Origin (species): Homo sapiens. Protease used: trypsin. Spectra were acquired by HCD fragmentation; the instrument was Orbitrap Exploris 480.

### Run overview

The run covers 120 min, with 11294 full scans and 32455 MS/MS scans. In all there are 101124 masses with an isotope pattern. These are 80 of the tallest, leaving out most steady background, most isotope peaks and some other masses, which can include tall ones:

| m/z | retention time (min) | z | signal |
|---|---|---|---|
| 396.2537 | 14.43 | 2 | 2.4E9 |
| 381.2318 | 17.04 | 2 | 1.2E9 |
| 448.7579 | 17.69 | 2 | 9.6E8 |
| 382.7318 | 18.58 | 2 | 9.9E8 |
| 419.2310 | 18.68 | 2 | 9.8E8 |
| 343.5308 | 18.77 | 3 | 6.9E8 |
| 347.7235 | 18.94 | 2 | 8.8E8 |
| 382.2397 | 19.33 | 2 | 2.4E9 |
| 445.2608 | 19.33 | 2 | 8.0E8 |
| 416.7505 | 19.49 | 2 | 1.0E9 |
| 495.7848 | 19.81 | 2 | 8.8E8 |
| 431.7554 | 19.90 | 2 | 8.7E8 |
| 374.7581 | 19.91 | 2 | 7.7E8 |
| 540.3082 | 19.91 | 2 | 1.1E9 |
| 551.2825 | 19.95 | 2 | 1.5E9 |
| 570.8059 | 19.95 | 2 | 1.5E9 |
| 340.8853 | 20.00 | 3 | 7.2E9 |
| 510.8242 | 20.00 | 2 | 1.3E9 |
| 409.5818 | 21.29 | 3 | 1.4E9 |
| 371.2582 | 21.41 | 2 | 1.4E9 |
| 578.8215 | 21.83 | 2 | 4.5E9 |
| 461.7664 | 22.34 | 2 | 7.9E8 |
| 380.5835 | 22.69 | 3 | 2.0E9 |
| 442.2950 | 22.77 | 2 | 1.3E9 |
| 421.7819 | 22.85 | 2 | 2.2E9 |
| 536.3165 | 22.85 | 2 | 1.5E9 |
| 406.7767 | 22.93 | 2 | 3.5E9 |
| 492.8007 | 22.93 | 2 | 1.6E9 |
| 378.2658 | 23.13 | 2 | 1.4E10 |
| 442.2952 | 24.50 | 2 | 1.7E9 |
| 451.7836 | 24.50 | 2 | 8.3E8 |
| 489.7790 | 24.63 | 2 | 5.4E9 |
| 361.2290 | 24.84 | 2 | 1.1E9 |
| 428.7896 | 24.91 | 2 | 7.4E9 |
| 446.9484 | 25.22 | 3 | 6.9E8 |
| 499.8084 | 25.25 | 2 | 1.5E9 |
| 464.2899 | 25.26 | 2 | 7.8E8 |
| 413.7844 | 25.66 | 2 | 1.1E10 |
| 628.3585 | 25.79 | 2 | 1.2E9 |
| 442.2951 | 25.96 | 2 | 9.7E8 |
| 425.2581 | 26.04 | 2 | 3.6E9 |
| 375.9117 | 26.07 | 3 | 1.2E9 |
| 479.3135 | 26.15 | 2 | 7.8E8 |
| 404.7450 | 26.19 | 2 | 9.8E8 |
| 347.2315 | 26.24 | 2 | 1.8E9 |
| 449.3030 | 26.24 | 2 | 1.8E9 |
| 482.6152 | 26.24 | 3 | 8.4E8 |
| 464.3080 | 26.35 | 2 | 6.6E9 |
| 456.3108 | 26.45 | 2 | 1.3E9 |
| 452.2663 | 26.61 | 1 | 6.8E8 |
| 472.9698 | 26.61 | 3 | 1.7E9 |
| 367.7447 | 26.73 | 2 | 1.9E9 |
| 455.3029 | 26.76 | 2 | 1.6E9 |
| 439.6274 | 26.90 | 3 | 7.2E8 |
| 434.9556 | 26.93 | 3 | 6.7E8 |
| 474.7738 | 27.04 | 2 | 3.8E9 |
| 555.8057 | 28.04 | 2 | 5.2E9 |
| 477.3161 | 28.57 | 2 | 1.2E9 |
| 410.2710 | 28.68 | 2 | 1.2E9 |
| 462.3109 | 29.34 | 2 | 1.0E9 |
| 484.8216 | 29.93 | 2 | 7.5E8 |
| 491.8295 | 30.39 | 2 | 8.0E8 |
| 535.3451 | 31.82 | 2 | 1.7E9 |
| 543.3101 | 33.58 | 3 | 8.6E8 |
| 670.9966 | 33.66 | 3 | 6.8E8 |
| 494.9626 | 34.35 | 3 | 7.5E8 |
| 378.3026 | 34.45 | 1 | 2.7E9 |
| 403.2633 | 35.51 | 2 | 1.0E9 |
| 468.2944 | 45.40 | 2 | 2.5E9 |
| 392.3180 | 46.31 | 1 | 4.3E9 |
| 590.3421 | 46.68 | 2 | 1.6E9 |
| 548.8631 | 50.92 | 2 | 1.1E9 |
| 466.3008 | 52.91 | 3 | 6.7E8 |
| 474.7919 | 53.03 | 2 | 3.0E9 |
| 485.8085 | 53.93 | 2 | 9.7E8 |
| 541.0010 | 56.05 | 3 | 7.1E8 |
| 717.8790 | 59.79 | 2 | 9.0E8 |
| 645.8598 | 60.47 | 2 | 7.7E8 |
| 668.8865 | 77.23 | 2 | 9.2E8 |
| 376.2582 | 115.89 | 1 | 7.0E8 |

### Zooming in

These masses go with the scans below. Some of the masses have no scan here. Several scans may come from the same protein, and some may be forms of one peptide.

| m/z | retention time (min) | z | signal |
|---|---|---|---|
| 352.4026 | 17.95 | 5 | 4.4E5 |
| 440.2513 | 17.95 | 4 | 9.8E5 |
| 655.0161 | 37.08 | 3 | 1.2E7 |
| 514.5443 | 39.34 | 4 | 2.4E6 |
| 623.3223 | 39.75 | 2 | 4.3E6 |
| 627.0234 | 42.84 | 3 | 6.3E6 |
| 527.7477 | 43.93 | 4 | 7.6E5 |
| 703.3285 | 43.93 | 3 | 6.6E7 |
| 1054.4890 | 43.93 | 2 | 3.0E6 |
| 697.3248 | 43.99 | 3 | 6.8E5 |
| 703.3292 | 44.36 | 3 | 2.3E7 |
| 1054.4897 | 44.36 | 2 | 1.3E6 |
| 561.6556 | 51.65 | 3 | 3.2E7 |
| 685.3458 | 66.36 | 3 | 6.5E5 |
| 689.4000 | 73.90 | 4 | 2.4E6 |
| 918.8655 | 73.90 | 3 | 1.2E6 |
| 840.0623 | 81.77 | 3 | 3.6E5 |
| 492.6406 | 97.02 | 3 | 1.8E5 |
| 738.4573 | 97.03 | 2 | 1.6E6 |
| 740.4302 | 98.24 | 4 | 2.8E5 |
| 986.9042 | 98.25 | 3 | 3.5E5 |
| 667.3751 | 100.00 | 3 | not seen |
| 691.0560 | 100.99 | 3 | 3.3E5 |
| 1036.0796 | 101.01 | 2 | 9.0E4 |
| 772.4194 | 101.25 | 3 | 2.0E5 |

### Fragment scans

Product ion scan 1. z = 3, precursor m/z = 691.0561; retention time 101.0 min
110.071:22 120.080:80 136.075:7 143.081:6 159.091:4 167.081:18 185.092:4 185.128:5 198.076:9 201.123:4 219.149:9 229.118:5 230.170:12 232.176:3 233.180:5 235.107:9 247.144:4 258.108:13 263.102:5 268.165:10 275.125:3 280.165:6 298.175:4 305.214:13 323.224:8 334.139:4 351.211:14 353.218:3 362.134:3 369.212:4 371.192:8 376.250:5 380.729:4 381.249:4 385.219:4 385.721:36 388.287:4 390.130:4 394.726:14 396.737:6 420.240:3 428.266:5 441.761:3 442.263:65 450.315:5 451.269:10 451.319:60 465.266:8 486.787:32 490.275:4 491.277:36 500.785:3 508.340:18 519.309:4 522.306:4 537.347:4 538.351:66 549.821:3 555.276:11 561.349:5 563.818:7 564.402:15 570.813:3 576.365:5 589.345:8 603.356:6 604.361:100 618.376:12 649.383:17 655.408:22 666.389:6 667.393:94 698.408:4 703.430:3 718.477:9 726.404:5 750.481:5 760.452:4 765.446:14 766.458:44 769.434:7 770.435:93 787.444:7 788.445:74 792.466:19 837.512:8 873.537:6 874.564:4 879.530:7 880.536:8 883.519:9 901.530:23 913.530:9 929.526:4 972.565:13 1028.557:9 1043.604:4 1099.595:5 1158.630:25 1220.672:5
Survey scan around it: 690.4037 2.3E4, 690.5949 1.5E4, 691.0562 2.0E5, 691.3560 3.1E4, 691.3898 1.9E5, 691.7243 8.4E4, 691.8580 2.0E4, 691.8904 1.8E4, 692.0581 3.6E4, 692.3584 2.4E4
Suggested sequence: (tmtpro)-ADLPSLAADFVESK(tmtpro)
Certainty: near certain, 99%
Protein: Albumin (ALB, P02768)
Explained peaks: 451.319 = y1, 538.351 = y2, 667.393 = y3, 766.458 = y4, 913.530 = y5, 1028.557 = y6, 1099.595 = y7, 376.250 = b1, 491.277 = b2, 604.361 = b3, 788.445 = b5, 901.530 = b6, 972.565 = b7, 1043.604 = b8, 1158.630 = b9, 649.383 = y3-H2O, 770.435 = b5-H2O, 883.519 = b6-H2O, 576.365 = a3, 760.452 = a5, 873.537 = a6, 143.081 = int(AA), 167.081 = int(PS-H2O), 185.092 = int(PS), 185.128 = int(LA), 201.123 = int(SL), 219.149 = int(FV-CO), 229.118 = int(DL), 235.107 = int(DF-CO), 247.144 = int(FV), 258.108 = int(AAD), 263.102 = int(DF), 280.165 = int(LPS-H2O), 298.175 = int(LPS), 334.139 = int(ADF), 369.212 = int(PSLA), 371.192 = int(LAAD), 555.276 = int(PSLAAD), 120.080 = F immonium, 305.214 = whole tag

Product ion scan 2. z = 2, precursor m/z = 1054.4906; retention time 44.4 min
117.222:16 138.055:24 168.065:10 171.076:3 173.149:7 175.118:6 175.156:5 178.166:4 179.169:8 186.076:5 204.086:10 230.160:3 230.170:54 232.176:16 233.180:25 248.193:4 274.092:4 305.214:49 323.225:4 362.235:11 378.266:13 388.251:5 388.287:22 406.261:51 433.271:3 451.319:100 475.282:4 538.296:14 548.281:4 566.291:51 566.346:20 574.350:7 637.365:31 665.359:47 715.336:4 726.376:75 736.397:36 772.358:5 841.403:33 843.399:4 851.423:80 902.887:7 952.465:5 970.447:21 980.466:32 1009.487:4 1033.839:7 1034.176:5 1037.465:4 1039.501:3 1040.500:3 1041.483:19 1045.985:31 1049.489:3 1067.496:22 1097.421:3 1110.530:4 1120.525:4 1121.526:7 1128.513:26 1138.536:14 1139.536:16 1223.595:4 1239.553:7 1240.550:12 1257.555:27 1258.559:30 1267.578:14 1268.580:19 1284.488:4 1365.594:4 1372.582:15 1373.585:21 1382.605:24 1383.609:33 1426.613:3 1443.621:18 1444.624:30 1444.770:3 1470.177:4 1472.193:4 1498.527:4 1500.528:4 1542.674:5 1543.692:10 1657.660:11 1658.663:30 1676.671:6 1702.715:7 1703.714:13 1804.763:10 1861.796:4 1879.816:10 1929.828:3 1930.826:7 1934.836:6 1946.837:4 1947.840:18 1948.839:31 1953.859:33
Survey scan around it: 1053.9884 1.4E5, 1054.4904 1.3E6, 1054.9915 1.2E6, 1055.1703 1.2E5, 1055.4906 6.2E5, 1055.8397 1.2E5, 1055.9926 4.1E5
Suggested sequence: (tmtpro)-TC(cam)VADESAEN(deam)C(cam)DK(tmtpro)
Certainty: near certain, 99%
Protein: Albumin (ALB, P02768)
Explained peaks: 451.319 = y1, 566.346 = y2, 726.376 = y3, 841.403 = y4, 970.447 = y5, 1041.483 = y6, 1128.513 = y7, 1257.555 = y8, 1372.582 = y9, 1443.621 = y10, 1702.715 = y12, 406.261 = b1, 566.291 = b2, 665.359 = b3, 736.397 = b4, 851.423 = b5, 980.466 = b6, 1067.496 = b7, 1138.536 = b8, 1267.578 = b9, 1382.605 = b10, 1657.660 = b12, 1239.553 = y8-H2O, 548.281 = b2-H2O, 1049.489 = b7-H2O, 1120.525 = b8-H2O, 378.266 = a1, 538.296 = a2, 637.365 = a3, 952.465 = a6, 1039.501 = a7, 1045.985 = prec-NH3^2, 305.214 = whole tag, 1040.500 = a7 13C, 1139.536 = b8 13C, 1258.559 = y8 13C, 1268.580 = b9 13C, 1373.585 = y9 13C, 1383.609 = b10 13C, 1444.624 = y10 13C, 1703.714 = y12 13C

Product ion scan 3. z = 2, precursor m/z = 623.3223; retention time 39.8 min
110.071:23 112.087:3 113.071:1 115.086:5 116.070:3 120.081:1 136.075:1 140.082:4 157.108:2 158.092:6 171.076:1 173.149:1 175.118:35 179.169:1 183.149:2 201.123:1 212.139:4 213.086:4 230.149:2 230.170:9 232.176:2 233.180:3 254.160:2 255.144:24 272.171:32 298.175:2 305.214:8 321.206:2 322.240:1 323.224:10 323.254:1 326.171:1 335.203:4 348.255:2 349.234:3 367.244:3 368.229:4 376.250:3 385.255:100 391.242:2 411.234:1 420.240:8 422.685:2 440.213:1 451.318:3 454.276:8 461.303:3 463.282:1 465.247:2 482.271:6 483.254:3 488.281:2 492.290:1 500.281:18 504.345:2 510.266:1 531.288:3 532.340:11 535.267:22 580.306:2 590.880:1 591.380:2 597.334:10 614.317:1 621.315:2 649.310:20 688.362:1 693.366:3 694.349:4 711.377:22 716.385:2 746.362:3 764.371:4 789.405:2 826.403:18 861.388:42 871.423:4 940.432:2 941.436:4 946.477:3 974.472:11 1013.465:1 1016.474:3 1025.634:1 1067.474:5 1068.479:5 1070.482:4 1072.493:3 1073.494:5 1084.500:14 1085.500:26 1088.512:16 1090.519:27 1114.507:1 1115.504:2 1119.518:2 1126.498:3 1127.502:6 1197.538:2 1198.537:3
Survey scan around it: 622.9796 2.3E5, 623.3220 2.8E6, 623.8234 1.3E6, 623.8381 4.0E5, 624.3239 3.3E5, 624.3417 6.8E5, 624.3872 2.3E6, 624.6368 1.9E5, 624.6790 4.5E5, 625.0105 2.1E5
Suggested sequence: (tmtpro)-DDNPN(deam)LPR
Certainty: near certain, 99%
Protein: Albumin (ALB, P02768)
Explained peaks: 175.118 = y1, 272.171 = y2, 385.255 = y3, 500.281 = y4, 597.334 = y5, 711.377 = y6, 826.403 = y7, 420.240 = b1, 535.267 = b2, 649.310 = b3, 746.362 = b4, 861.388 = b5, 974.472 = b6, 157.108 = y1-H2O, 158.092 = y1-NH3, 254.160 = y2-H2O, 255.144 = y2-NH3, 367.244 = y3-H2O, 368.229 = y3-NH3, 482.271 = y4-H2O, 483.254 = y4-NH3, 580.306 = y5-NH3, 694.349 = y6-NH3, 621.315 = a3, 946.477 = a6, 614.317 = prec-H2O^2, 213.086 = int(PN(deam)), 326.171 = int(PN(deam)L), 440.213 = int(NPN(deam)L), 112.087 = R-NH3 immonium, 305.214 = whole tag

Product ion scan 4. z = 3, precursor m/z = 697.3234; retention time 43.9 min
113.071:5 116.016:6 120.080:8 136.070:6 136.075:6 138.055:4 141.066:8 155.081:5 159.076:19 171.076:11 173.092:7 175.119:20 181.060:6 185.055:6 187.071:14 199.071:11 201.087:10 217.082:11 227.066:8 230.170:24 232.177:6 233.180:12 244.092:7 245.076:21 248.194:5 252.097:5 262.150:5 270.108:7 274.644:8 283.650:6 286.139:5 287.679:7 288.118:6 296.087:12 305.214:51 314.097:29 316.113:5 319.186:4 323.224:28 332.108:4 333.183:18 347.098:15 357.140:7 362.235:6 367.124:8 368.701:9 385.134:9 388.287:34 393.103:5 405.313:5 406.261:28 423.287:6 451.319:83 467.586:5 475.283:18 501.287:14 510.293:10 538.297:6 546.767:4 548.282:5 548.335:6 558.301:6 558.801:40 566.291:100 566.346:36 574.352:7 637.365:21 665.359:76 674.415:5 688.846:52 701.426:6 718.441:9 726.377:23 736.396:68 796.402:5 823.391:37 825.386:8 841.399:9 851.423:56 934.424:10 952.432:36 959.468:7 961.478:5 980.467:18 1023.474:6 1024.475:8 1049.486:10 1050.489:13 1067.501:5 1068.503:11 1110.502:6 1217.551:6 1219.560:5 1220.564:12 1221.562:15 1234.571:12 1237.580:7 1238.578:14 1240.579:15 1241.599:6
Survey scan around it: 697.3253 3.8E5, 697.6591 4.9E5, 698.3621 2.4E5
Relative to scan 2, this peptide measures about 18.02 Da lighter. Shared peaks include that scan's b3, b4, b5, b6, b7, y1, y2 and y3. Moved by the same mass: that scan's y4 to 823.391, y5 to 952.432, y6 to 1023.474, y7 to 1110.502.
Suggested sequence: (tmtpro)-TC(cam)VADESAEN(-nh3)C(cam)DK(tmtpro)
Certainty: likely, 75%
Not ruled out: something unlisted [long shot, 25%]
Protein: Albumin (ALB, P02768), if the peptide is right
Explained peaks: 451.319 = y1, 566.346 = y2, 726.377 = y3, 823.391 = y4, 952.432 = y5, 1023.474 = y6, 1110.502 = y7, 406.261 = b1, 566.291 = b2, 665.359 = b3, 736.396 = b4, 851.423 = b5, 980.467 = b6, 1067.501 = b7, 548.335 = y2-H2O, 934.424 = y5-H2O, 548.282 = b2-H2O, 1049.486 = b7-H2O, 538.297 = a2, 637.365 = a3, 141.066 = int(SA-H2O), 159.076 = int(SA), 173.092 = int(AE-CO), 187.071 = int(AD), 199.071 = int(EN(-nh3)-CO), 201.087 = int(AE), 217.082 = int(ES), 227.066 = int(EN(-nh3)), 245.076 = int(DE), 270.108 = int(ESA-H2O), 286.139 = int(VAD), 288.118 = int(ESA), 314.097 = int(DES-H2O), 316.113 = int(ADE), 332.108 = int(DES), 385.134 = int(SAEN(-nh3)), 305.214 = whole tag, 1050.489 = b7-H2O 13C

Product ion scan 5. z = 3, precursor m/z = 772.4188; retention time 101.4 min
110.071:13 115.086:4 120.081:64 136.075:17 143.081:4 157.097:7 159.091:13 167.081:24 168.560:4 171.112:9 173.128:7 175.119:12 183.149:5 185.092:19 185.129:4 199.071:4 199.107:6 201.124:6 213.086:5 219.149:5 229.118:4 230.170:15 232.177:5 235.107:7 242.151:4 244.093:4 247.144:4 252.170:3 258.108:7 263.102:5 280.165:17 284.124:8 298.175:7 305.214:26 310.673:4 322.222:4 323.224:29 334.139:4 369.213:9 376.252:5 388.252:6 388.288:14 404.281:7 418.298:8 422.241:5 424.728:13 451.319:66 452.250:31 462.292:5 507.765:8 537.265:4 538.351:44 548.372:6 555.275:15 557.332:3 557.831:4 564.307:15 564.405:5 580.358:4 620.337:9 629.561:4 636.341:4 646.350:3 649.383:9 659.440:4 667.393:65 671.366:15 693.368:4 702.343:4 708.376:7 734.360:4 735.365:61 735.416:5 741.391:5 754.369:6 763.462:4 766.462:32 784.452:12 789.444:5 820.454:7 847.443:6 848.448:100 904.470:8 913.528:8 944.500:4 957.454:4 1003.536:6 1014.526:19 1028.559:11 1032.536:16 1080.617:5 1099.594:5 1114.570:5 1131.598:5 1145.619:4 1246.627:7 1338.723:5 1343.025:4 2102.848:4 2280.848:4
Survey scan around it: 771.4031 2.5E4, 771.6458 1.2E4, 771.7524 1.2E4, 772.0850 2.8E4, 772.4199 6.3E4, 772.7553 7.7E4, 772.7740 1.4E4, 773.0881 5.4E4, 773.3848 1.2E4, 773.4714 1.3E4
Against scan 1, the neutral mass is about 244.09 Da heavier. The peaks in common include scan 1's y1, y2, y3, y4, y5, y6 and y7. Shifted by that mass: that scan's b1 to 620.337 (b3 here), b2 to 735.365 (b4 here), b3 to 848.448 (b5 here), b5 to 1032.536 (b7 here), b6 to 1145.619 (b8 here).
Suggested sequence: (tmtpro)-M(ox)PADLPSLAADFVESK(tmtpro)
Certainty: near certain, 98%
Protein: Albumin (ALB, P02768)
Explained peaks: 451.319 = y1, 538.351 = y2, 667.393 = y3, 766.462 = y4, 913.528 = y5, 1028.559 = y6, 1099.594 = y7, 452.250 = b1, 620.337 = b3, 735.365 = b4, 848.448 = b5, 1032.536 = b7, 1145.619 = b8, 649.383 = y3-H2O, 671.366 = b4-CH4SO, 784.452 = b5-CH4SO, 1014.526 = b7-H2O, 1338.723 = b11-CH4SO, 820.454 = a5, 115.086 = int(AA-CO), 143.081 = int(AA), 157.097 = int(PS-CO), 167.081 = int(PS-H2O), 173.128 = int(SL-CO), 185.092 = int(PS), 185.129 = int(LA), 201.124 = int(SL), 219.149 = int(FV-CO), 229.118 = int(DL), 235.107 = int(DF-CO), 247.144 = int(FV), 258.108 = int(AAD), 263.102 = int(DF), 280.165 = int(LPS-H2O), 284.124 = int(PAD), 298.175 = int(LPS), 334.139 = int(ADF), 369.213 = int(PSLA), 555.275 = int(PSLAAD), 120.081 = F immonium, 305.214 = whole tag

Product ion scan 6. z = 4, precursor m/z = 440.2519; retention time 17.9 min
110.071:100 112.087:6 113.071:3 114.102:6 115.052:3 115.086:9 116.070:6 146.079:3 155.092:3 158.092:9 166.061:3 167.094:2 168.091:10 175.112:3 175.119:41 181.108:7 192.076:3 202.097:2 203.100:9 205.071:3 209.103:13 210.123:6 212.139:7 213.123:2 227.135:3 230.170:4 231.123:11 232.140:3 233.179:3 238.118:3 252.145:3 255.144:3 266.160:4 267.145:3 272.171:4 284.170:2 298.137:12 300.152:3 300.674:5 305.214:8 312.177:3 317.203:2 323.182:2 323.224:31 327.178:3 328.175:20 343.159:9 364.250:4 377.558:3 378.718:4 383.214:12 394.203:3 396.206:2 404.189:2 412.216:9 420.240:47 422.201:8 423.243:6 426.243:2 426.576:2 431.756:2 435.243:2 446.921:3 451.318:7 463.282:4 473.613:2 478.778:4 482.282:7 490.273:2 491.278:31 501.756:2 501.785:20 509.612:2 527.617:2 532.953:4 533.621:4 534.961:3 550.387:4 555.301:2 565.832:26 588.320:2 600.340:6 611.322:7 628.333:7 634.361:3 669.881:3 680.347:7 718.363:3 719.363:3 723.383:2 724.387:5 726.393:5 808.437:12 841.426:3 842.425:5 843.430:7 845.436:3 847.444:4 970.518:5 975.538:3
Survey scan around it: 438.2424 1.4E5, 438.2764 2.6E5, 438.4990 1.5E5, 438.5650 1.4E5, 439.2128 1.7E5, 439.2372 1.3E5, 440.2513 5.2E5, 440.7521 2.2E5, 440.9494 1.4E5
Suggested sequence: (tmtpro)-DAHK(tmtpro)SEVAHR
Certainty: near certain, 99%
Protein: Albumin (ALB, P02768)
Explained peaks: 175.119 = y1, 312.177 = y2, 383.214 = y3, 482.282 = y4, 611.322 = y5, 565.832 = y7^2, 377.558 = y7^3, 634.361 = y8^2, 423.243 = y8^3, 669.881 = y9^2, 446.921 = y9^3, 420.240 = b1, 491.278 = b2, 628.333 = b3, 426.243 = b6^3, 158.092 = y1-NH3, 680.347 = y6-H2O, 463.282 = a2, 600.340 = a3, 181.108 = int(AH-CO), 209.103 = int(AH), 300.152 = int(EVA), 110.071 = H immonium, 112.087 = R-NH3 immonium, 305.214 = whole tag, 426.576 = b6^3 13C

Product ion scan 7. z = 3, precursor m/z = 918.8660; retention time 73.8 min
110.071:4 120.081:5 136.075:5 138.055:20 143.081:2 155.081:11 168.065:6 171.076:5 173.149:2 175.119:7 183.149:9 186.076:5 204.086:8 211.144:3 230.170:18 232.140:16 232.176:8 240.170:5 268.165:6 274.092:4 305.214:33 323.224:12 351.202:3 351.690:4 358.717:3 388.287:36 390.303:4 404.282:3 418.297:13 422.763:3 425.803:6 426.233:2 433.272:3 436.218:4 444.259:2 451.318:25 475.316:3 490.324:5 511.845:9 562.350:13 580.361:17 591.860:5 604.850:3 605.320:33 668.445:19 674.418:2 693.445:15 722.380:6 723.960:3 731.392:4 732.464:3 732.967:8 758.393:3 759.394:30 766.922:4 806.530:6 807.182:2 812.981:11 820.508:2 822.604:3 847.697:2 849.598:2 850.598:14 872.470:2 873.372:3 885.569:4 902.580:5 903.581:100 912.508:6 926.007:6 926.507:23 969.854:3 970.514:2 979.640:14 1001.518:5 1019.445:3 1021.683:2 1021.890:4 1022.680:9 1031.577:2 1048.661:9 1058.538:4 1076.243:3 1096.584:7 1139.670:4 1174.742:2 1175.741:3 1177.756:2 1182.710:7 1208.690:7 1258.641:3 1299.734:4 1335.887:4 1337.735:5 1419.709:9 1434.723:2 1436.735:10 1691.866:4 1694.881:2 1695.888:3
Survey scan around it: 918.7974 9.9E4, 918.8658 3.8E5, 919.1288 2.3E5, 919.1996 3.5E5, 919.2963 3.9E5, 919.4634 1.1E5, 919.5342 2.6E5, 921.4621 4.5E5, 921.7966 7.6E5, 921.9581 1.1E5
Suggested sequence: (tmtpro)-LK(tmtpro)EC(triox)C(cam)EK(tmtpro)PLLEK(tmtpro)
Certainty: very likely, 90%
Protein: Albumin (ALB, P02768)
Explained peaks: 451.318 = y1, 580.361 = y2, 693.445 = y3, 806.530 = y4, 903.581 = y5, 1335.887 = y6, 668.445 = y6^2, 732.967 = y7^2, 812.981 = y8^2, 418.297 = b1, 850.598 = b2, 425.803 = b2^2, 979.640 = b3, 490.324 = b3^2, 1419.709 = b6, 926.507 = b7^2, 1031.577 = b9^2, 562.350 = y2-H2O, 885.569 = y5-H2O, 723.960 = y7-H2O^2, 390.303 = a1, 822.604 = a2, 722.380 = int(C(cam)EK(tmtpro)), 873.372 = int(K(tmtpro)EC(triox)C(cam)), 305.214 = whole tag

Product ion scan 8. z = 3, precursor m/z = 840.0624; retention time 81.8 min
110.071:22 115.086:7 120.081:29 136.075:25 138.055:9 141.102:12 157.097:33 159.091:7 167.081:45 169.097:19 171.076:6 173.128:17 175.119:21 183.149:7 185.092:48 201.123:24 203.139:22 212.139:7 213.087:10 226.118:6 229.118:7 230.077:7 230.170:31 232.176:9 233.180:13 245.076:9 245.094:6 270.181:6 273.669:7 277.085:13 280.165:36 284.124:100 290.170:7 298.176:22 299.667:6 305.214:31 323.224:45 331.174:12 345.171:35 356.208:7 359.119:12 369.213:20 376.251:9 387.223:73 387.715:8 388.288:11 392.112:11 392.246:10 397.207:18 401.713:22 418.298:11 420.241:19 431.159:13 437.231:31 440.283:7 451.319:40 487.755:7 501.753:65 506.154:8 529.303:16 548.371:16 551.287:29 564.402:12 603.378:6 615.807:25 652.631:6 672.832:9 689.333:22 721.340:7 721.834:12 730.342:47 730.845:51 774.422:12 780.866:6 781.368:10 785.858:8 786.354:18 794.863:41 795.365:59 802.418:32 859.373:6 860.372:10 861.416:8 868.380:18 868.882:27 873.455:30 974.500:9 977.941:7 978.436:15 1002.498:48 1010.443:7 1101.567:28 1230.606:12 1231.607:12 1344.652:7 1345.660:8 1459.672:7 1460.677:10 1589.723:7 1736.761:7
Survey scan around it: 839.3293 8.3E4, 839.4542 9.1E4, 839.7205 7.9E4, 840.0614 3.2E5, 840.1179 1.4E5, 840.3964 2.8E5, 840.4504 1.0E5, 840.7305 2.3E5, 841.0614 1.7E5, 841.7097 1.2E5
Suggested sequence: (tmtpro)-SHC(cam)IAEVENDEM(ox)PADLPSLA
Certainty: very likely, 95%
Not ruled out: (tmtpro)-SHC(cam)IAEVENDEMP(ox)ADLPSLA [long shot, 5%]
Protein: Albumin (ALB, P02768)
Explained peaks (top candidate): 203.139 = y2, 290.170 = y3, 387.223 = y4, 392.246 = b1, 529.303 = b2, 689.333 = b3, 345.171 = b3^2, 802.418 = b4, 401.713 = b4^2, 873.455 = b5, 437.231 = b5^2, 1002.498 = b6, 501.753 = b6^2, 1101.567 = b7, 551.287 = b7^2, 1230.606 = b8, 615.807 = b8^2, 1344.652 = b9, 672.832 = b9^2, 1459.672 = b10, 730.342 = b10^2, 794.863 = b11^2, 868.380 = b12^2, 369.213 = y4-H2O, 721.340 = b10-H2O^2, 721.834 = b10-NH3^2, 785.858 = b11-H2O^2, 786.354 = b11-NH3^2, 859.373 = b12-H2O^2, 774.422 = a4, 974.500 = a6, 280.165 = int(LPS-H2O), 284.124 = int(PAD), 298.176 = int(LPS), 359.119 = int(END), 392.112 = int(DEM(ox)), 397.207 = int(PADL), 431.159 = int(M(ox)PAD), 506.154 = int(NDEM(ox)), 110.071 = H immonium, 305.214 = whole tag, 730.845 = b10^2 13C, 795.365 = b11^2 13C, 868.882 = b12^2 13C, 1231.607 = b8 13C, 1345.660 = b9 13C, 1460.677 = b10 13C

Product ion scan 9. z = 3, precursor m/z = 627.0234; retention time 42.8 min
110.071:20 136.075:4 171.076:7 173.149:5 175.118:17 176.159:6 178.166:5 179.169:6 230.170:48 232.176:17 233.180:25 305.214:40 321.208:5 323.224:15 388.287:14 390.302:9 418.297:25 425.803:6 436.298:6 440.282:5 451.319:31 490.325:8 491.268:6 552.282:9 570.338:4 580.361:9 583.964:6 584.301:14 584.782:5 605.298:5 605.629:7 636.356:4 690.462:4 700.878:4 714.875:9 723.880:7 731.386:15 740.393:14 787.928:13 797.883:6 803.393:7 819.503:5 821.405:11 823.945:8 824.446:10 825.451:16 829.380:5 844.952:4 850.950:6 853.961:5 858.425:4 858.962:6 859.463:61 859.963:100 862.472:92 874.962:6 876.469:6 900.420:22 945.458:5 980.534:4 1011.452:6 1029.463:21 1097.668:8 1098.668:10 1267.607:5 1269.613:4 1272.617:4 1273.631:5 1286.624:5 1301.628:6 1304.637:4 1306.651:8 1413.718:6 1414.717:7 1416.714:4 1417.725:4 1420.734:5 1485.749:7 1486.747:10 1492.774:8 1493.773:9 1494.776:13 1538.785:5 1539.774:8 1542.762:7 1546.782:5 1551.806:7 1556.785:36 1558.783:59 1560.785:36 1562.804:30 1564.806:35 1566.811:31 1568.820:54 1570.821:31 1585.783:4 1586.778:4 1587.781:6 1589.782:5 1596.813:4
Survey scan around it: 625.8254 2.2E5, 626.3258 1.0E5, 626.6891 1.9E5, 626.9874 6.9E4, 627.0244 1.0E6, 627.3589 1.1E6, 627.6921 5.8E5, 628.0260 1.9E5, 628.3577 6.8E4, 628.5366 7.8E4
Compared with scan 7, this peptide measures about 875.53 Da lighter. The peaks in common include scan 7's b1, b2^2, b3^2, y1 and y2.
Suggested sequence: (tmtpro)-LK(tmtpro)EC(cam)C(cam)EK(tmtpro)
Certainty: likely, 75%
Not ruled out: (tmtpro)-IK(tmtpro)EC(cam)C(cam)EK(tmtpro) [long shot, 15%]
Protein: Albumin (ALB, P02768) (or a close relative)
Explained peaks (top candidate): 451.319 = y1, 580.361 = y2, 740.393 = y3, 900.420 = y4, 1029.463 = y5, 731.386 = y6^2, 418.297 = b1, 425.803 = b2^2, 490.325 = b3^2, 570.338 = b4^2, 714.875 = b6^2, 1011.452 = y5-H2O, 390.302 = a1, 305.214 = whole tag

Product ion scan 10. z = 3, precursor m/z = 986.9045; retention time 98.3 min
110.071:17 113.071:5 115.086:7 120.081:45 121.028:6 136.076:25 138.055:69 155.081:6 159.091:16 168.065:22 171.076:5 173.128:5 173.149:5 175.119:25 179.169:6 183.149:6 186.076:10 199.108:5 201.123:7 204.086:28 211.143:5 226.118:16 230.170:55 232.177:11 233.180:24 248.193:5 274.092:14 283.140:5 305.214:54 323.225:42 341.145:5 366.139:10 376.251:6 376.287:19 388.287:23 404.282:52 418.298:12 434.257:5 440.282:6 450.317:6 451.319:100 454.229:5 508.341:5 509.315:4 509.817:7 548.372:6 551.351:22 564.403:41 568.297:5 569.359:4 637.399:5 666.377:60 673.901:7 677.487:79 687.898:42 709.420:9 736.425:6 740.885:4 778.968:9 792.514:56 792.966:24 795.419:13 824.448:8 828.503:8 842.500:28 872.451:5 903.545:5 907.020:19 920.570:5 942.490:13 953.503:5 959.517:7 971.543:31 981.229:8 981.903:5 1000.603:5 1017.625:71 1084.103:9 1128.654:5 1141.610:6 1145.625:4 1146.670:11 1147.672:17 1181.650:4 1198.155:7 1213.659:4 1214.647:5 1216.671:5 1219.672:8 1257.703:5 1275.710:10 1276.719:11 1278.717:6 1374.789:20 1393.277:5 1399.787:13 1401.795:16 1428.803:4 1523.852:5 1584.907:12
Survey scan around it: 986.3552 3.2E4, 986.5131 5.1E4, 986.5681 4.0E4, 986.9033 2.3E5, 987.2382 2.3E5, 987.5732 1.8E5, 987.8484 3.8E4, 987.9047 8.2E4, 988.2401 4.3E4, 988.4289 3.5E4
Suggested sequence: (tmtpro)-VFDEFK(tmtpro)PLVEEPQN(deam)LIK(tmtpro)
Certainty: near certain, 99%
Protein: Albumin (ALB, P02768)
Explained peaks: 451.319 = y1, 564.403 = y2, 677.487 = y3, 792.514 = y4, 920.570 = y5, 1017.625 = y6, 509.315 = y6^2, 1146.670 = y7, 1275.710 = y8, 404.282 = b1, 551.351 = b2, 666.377 = b3, 795.419 = b4, 942.490 = b5, 1374.789 = b6, 687.898 = b6^2, 736.425 = b7^2, 792.966 = b8^2, 842.500 = b9^2, 907.020 = b10^2, 971.543 = b11^2, 1084.103 = b13^2, 1141.610 = b14^2, 1198.155 = b15^2, 903.545 = y5-NH3, 1000.603 = y6-NH3, 1128.654 = y7-H2O, 1257.703 = y8-H2O, 376.287 = a1, 981.229 = prec-NH3^3, 183.149 = int(PL-CO), 211.143 = int(PL), 226.118 = int(PQ), 341.145 = int(PQN(deam)), 454.229 = int(PQN(deam)L), 568.297 = int(PLVEE), 709.420 = int(EFK(tmtpro)), 824.448 = int(DEFK(tmtpro)), 120.081 = F immonium, 305.214 = whole tag, 1276.719 = y8 13C

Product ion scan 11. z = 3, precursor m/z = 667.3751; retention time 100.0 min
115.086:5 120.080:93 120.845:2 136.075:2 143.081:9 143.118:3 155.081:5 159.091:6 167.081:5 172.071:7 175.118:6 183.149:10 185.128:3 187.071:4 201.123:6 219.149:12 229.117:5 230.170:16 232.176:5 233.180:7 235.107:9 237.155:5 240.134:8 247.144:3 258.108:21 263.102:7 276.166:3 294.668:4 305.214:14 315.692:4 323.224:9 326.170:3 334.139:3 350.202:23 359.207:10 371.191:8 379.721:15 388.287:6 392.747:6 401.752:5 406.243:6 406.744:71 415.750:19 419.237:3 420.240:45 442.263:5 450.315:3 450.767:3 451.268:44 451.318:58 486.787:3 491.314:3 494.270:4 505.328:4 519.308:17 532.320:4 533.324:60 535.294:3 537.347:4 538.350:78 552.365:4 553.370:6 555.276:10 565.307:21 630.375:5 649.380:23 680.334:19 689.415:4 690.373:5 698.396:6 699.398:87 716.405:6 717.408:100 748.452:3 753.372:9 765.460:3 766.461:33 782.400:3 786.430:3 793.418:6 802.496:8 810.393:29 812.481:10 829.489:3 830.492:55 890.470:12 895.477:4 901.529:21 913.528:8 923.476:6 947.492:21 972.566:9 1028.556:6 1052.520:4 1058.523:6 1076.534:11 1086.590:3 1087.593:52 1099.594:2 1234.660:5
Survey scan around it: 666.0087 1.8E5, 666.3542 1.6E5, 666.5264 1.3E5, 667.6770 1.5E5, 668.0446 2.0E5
Relative to scan 1, this peptide measures about 71.04 Da lighter. Recurring here: that scan's y1, y2, y4, y5, y6 and y7. Shifted by that mass: that scan's b2 to 420.240 (b1 here), b3 to 533.324 (b2 here), b5 to 717.408 (b4 here), b6 to 830.492 (b5 here), b7 to 901.529 (b6 here).
Suggested sequence: (tmtpro)-DLPSLAADFVESK(tmtpro)
Certainty: near certain, 99%
Protein: Albumin (ALB, P02768)
Explained peaks: 451.318 = y1, 538.350 = y2, 766.461 = y4, 913.528 = y5, 1028.556 = y6, 1099.594 = y7, 420.240 = b1, 533.324 = b2, 630.375 = b3, 717.408 = b4, 830.492 = b5, 901.529 = b6, 972.566 = b7, 1087.593 = b8, 1234.660 = b9, 649.380 = y3-H2O, 748.452 = y4-H2O, 699.398 = b4-H2O, 812.481 = b5-H2O, 505.328 = a2, 689.415 = a4, 802.496 = a5, 115.086 = int(AA-CO), 143.081 = int(AA), 185.128 = int(LA), 187.071 = int(AD), 201.123 = int(SL), 219.149 = int(FV-CO), 229.117 = int(VE), 235.107 = int(DF-CO), 247.144 = int(FV), 258.108 = int(AAD), 263.102 = int(DF), 334.139 = int(ADF), 371.191 = int(LAAD), 555.276 = int(PSLAAD), 120.080 = F immonium, 305.214 = whole tag

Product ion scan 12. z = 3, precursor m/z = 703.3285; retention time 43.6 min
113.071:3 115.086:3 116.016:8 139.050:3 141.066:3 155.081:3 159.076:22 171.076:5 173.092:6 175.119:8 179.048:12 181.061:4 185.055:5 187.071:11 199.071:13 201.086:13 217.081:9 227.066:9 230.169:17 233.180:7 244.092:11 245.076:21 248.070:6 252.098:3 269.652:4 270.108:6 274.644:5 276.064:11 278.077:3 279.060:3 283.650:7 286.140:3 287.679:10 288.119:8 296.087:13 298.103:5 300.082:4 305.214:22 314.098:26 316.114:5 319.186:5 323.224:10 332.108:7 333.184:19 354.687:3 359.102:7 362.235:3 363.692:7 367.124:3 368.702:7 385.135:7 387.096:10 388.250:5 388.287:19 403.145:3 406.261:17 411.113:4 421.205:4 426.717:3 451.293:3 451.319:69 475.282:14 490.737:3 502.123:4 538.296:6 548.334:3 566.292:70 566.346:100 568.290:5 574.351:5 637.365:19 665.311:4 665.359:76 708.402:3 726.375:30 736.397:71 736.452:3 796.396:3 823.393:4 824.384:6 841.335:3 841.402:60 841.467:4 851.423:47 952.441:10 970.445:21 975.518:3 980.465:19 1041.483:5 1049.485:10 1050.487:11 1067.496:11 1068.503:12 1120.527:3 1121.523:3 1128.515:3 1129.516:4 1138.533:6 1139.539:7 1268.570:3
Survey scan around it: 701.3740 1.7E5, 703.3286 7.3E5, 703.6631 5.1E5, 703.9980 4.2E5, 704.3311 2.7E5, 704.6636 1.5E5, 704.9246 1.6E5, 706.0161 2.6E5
Same neutral mass as scan 2, in a different charge state. Recurring here: that scan's b8, y1, y2, y3, y4, y5, y6 and y7.
Suggested sequence: (tmtpro)-TC(cam)VADESAEN(deam)C(cam)DK(tmtpro)
Certainty: near certain, 99%
Protein: Albumin (ALB, P02768)
Explained peaks: 451.319 = y1, 566.346 = y2, 726.375 = y3, 363.692 = y3^2, 841.402 = y4, 421.205 = y4^2, 970.445 = y5, 1041.483 = y6, 1128.515 = y7, 406.261 = b1, 566.292 = b2, 665.359 = b3, 736.397 = b4, 851.423 = b5, 980.465 = b6, 1067.496 = b7, 1138.533 = b8, 548.334 = y2-H2O, 354.687 = y3-H2O^2, 823.393 = y4-H2O, 952.441 = y5-H2O, 1049.485 = b7-H2O, 1120.527 = b8-H2O, 538.296 = a2, 637.365 = a3, 708.402 = a4, 141.066 = int(SA-H2O), 159.076 = int(SA), 173.092 = int(AE-CO), 187.071 = int(AD), 199.071 = int(ES-H2O), 201.086 = int(AE), 217.081 = int(ES), 227.066 = int(DE-H2O), 245.076 = int(DE), 248.070 = int(N(deam)C(cam)-CO), 270.108 = int(ESA-H2O), 276.064 = int(N(deam)C(cam)), 286.140 = int(VAD), 288.119 = int(ESA), 298.103 = int(ADE-H2O), 314.098 = int(DES-H2O), 316.114 = int(ADE), 332.108 = int(DES), 403.145 = int(ADES), 305.214 = whole tag, 1050.487 = b7-H2O 13C, 1068.503 = b7 13C, 1121.523 = b8-H2O 13C, 1129.516 = y7 13C, 1139.539 = b8 13C

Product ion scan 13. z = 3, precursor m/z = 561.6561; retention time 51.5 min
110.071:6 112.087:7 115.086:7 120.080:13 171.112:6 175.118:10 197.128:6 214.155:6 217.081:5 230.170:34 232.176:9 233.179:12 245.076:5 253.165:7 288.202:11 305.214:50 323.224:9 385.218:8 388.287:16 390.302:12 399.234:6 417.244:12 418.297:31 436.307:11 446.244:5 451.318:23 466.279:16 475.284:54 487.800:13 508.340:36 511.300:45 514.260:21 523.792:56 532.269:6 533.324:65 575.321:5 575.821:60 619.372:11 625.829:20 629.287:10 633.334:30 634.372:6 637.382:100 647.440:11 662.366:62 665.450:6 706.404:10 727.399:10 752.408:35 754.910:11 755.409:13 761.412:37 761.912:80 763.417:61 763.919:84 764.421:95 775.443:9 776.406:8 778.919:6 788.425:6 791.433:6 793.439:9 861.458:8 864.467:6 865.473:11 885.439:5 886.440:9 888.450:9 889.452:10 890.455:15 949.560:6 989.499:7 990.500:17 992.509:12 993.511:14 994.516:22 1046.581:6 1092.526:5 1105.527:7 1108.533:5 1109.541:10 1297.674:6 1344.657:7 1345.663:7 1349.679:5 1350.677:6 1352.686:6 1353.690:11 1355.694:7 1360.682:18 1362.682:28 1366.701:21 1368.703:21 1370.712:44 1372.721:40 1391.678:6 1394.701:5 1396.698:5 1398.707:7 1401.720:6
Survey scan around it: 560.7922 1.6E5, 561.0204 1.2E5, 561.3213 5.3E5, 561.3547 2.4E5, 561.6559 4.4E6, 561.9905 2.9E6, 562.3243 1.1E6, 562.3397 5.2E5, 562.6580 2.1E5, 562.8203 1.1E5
Suggested sequence: (tmtpro)-LDELRDEGK(tmtpro)
Certainty: near certain, 99%
Protein: Albumin (ALB, P02768)
Explained peaks: 451.318 = y1, 508.340 = y2, 637.382 = y3, 752.408 = y4, 511.300 = y6^2, 575.821 = y7^2, 633.334 = y8^2, 418.297 = b1, 533.324 = b2, 662.366 = b3, 775.443 = b4, 466.279 = b5^2, 1046.581 = b6, 523.792 = b6^2, 619.372 = y3-H2O, 446.244 = y5-NH3^2, 390.302 = a1, 634.372 = a3, 385.218 = int(LRD), 399.234 = int(ELR), 514.260 = int(DELR), 112.087 = R-NH3 immonium, 305.214 = whole tag

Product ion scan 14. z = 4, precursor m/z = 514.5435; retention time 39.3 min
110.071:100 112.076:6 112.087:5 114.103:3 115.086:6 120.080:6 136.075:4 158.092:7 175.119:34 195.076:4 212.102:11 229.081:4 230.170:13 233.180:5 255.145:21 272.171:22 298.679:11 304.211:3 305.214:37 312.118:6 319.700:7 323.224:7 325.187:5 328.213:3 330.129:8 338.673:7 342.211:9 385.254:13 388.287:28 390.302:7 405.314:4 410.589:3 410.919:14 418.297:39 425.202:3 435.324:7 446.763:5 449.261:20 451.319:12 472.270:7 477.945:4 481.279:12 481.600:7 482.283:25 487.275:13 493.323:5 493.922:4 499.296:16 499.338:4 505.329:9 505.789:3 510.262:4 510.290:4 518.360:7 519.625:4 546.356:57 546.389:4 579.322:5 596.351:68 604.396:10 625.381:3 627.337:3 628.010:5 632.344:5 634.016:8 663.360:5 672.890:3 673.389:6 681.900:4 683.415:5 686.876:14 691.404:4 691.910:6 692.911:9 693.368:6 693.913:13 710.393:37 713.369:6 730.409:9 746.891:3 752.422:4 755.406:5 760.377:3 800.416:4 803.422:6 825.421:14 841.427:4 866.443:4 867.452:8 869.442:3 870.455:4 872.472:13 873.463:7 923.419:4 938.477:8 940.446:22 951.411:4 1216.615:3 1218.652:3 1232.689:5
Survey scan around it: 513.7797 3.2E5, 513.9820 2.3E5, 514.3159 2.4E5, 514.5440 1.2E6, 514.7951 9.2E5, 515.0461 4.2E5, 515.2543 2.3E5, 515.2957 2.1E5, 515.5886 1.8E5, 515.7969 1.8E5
Relative to scan 3, the neutral mass is about 809.51 Da heavier. The peaks in common include that scan's y1, y2 and y3.
Suggested sequence: (tmtpro)-LQHK(tmtpro)DDNPNLPR
Certainty: near certain, 99%
Protein: Albumin (ALB, P02768)
Explained peaks: 175.119 = y1, 272.171 = y2, 385.254 = y3, 499.296 = y4, 596.351 = y5, 298.679 = y5^2, 710.393 = y6, 825.421 = y7, 940.446 = y8, 686.876 = y9^2, 755.406 = y10^2, 418.297 = b1, 546.356 = b2, 683.415 = b3, 342.211 = b3^2, 410.919 = b5^3, 673.389 = b6^2, 449.261 = b6^3, 730.409 = b7^2, 487.275 = b7^3, 519.625 = b8^3, 158.092 = y1-NH3, 255.145 = y2-NH3, 579.322 = y5-NH3, 693.368 = y6-NH3, 923.419 = y8-NH3, 746.891 = y10-NH3^2, 390.302 = a1, 518.360 = a2, 510.290 = prec-NH3^4, 212.102 = int(NP), 325.187 = int(PNL), 663.360 = int(K(tmtpro)DD), 800.416 = int(HK(tmtpro)DD), 110.071 = H immonium, 112.087 = R-NH3 immonium, 305.214 = whole tag

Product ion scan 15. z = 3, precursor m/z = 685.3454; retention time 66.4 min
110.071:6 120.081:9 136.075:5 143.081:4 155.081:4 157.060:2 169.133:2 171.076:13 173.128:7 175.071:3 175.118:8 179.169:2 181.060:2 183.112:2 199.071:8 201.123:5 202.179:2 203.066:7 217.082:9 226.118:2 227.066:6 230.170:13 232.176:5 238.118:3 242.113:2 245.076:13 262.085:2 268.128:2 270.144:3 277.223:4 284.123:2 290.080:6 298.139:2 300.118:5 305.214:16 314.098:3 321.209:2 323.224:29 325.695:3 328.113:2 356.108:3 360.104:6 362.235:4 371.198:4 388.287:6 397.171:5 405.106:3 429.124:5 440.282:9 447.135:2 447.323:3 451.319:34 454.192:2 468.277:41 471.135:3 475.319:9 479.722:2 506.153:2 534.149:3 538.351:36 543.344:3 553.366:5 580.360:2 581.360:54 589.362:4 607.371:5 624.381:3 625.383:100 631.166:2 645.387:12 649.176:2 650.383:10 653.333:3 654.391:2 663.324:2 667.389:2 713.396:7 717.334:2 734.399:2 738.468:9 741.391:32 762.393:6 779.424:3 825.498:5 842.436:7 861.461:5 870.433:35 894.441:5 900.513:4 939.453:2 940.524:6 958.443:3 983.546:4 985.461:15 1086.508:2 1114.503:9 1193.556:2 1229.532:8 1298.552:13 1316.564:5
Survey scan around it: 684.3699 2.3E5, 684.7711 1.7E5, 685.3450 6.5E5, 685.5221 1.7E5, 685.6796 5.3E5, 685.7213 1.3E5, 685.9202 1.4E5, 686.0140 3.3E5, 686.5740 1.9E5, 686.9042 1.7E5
Suggested sequence: (tmtpro)-YIC(cam)EN(deam)Q(deam)DSISSK(tmtpro)
Certainty: near certain, 99%
Protein: Albumin (ALB, P02768)
Explained peaks: 451.319 = y1, 538.351 = y2, 625.383 = y3, 738.468 = y4, 825.498 = y5, 940.524 = y6, 468.277 = b1, 581.360 = b2, 741.391 = b3, 870.433 = b4, 985.461 = b5, 1114.503 = b6, 1229.532 = b7, 1316.564 = b8, 607.371 = y3-H2O, 1298.552 = b8-H2O, 440.282 = a1, 553.366 = a2, 713.396 = a3, 842.436 = a4, 1086.508 = a6, 157.060 = int(SS-H2O), 173.128 = int(SI-CO), 175.071 = int(SS), 183.112 = int(SI-H2O), 201.123 = int(SI), 203.066 = int(DS), 217.082 = int(EN(deam)-CO), 227.066 = int(EN(deam)-H2O), 245.076 = int(EN(deam)), 262.085 = int(C(cam)E-CO), 290.080 = int(C(cam)E), 360.104 = int(N(deam)Q(deam)D), 405.106 = int(C(cam)EN(deam)), 447.135 = int(N(deam)Q(deam)DS), 534.149 = int(C(cam)EN(deam)Q(deam)), 136.075 = Y immonium, 305.214 = whole tag

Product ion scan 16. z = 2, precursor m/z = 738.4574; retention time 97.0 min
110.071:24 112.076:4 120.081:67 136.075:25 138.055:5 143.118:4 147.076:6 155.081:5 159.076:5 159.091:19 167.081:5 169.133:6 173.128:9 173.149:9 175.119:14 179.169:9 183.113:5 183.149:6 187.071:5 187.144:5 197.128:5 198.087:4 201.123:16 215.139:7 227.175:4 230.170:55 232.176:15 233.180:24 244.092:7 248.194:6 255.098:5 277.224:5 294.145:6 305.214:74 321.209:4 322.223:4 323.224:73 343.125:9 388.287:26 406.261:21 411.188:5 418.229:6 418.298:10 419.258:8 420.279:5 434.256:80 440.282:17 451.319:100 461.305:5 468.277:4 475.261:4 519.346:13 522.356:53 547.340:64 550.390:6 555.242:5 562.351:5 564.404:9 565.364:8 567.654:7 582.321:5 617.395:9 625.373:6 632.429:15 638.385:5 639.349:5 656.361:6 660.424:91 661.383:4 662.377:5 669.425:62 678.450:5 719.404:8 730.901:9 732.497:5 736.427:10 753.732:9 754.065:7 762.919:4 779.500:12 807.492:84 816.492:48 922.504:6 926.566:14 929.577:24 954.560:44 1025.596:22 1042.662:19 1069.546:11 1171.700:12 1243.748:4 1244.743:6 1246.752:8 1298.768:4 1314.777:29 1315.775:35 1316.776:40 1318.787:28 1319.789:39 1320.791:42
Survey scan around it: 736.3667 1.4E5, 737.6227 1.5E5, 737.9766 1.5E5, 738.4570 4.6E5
Suggested sequence: (tmtpro)-ELLFFAK(tmtpro)
Certainty: near certain, 99%
Protein: Albumin (ALB, P02768)
Explained peaks: 451.319 = y1, 522.356 = y2, 669.425 = y3, 816.492 = y4, 929.577 = y5, 1042.662 = y6, 434.256 = b1, 547.340 = b2, 660.424 = b3, 807.492 = b4, 954.560 = b5, 1025.596 = b6, 406.261 = a1, 519.346 = a2, 632.429 = a3, 779.500 = a4, 926.566 = a5, 227.175 = int(LL), 120.081 = F immonium, 305.214 = whole tag

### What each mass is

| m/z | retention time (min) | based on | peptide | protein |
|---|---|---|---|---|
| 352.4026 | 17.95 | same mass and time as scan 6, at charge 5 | (tmtpro)-DAHK(tmtpro)SEVAHR | ALB |
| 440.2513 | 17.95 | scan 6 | (tmtpro)-DAHK(tmtpro)SEVAHR | ALB |
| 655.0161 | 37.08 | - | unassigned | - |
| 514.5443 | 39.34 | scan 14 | (tmtpro)-LQHK(tmtpro)DDNPNLPR | ALB |
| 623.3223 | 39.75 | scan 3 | (tmtpro)-DDNPN(deam)LPR | ALB |
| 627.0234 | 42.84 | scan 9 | (tmtpro)-LK(tmtpro)EC(cam)C(cam)EK(tmtpro) (I or L uncertain) | ALB (or a close relative) |
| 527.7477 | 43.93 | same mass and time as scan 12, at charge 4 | (tmtpro)-TC(cam)VADESAEN(deam)C(cam)DK(tmtpro) | ALB |
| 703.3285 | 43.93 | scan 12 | (tmtpro)-TC(cam)VADESAEN(deam)C(cam)DK(tmtpro) | ALB |
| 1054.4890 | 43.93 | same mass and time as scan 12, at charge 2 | (tmtpro)-TC(cam)VADESAEN(deam)C(cam)DK(tmtpro) | ALB |
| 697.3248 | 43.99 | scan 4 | (tmtpro)-TC(cam)VADESAEN(-nh3)C(cam)DK(tmtpro) (uncertain) | ALB, if the peptide is right |
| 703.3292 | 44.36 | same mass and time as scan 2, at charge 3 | (tmtpro)-TC(cam)VADESAEN(deam)C(cam)DK(tmtpro) | ALB |
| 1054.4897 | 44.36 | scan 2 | (tmtpro)-TC(cam)VADESAEN(deam)C(cam)DK(tmtpro) | ALB |
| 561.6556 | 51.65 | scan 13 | (tmtpro)-LDELRDEGK(tmtpro) | ALB |
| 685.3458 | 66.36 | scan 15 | (tmtpro)-YIC(cam)EN(deam)Q(deam)DSISSK(tmtpro) | ALB |
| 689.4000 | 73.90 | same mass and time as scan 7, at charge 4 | (tmtpro)-LK(tmtpro)EC(triox)C(cam)EK(tmtpro)PLLEK(tmtpro) | ALB |
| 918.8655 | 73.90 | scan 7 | (tmtpro)-LK(tmtpro)EC(triox)C(cam)EK(tmtpro)PLLEK(tmtpro) | ALB |
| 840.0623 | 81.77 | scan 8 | (tmtpro)-SHC(cam)IAEVENDEM(ox)PADLPSLA (site uncertain) | ALB |
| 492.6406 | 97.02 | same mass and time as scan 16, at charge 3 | (tmtpro)-ELLFFAK(tmtpro) | ALB |
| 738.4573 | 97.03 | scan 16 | (tmtpro)-ELLFFAK(tmtpro) | ALB |
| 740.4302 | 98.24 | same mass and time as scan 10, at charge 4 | (tmtpro)-VFDEFK(tmtpro)PLVEEPQN(deam)LIK(tmtpro) | ALB |
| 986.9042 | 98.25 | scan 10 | (tmtpro)-VFDEFK(tmtpro)PLVEEPQN(deam)LIK(tmtpro) | ALB |
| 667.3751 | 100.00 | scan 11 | (tmtpro)-DLPSLAADFVESK(tmtpro) | ALB |
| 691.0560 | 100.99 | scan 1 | (tmtpro)-ADLPSLAADFVESK(tmtpro) | ALB |
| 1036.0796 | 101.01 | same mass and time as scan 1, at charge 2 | (tmtpro)-ADLPSLAADFVESK(tmtpro) | ALB |
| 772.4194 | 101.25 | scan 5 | (tmtpro)-M(ox)PADLPSLAADFVESK(tmtpro) | ALB |

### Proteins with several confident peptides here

- Scans 1, 2, 3, 5, 6, 7, 8, 9, 10, 11, 12, 13, 14, 15 and 16: 14 peptides of Albumin (ALB, P02768). These scans cover residues 25-34, 76-88, 127-138, 177-183, 206-214, 287-337 and 397-413 of its 609 residues. 1 of the peptides could also come from a close relative. Scan 4 may belong here too.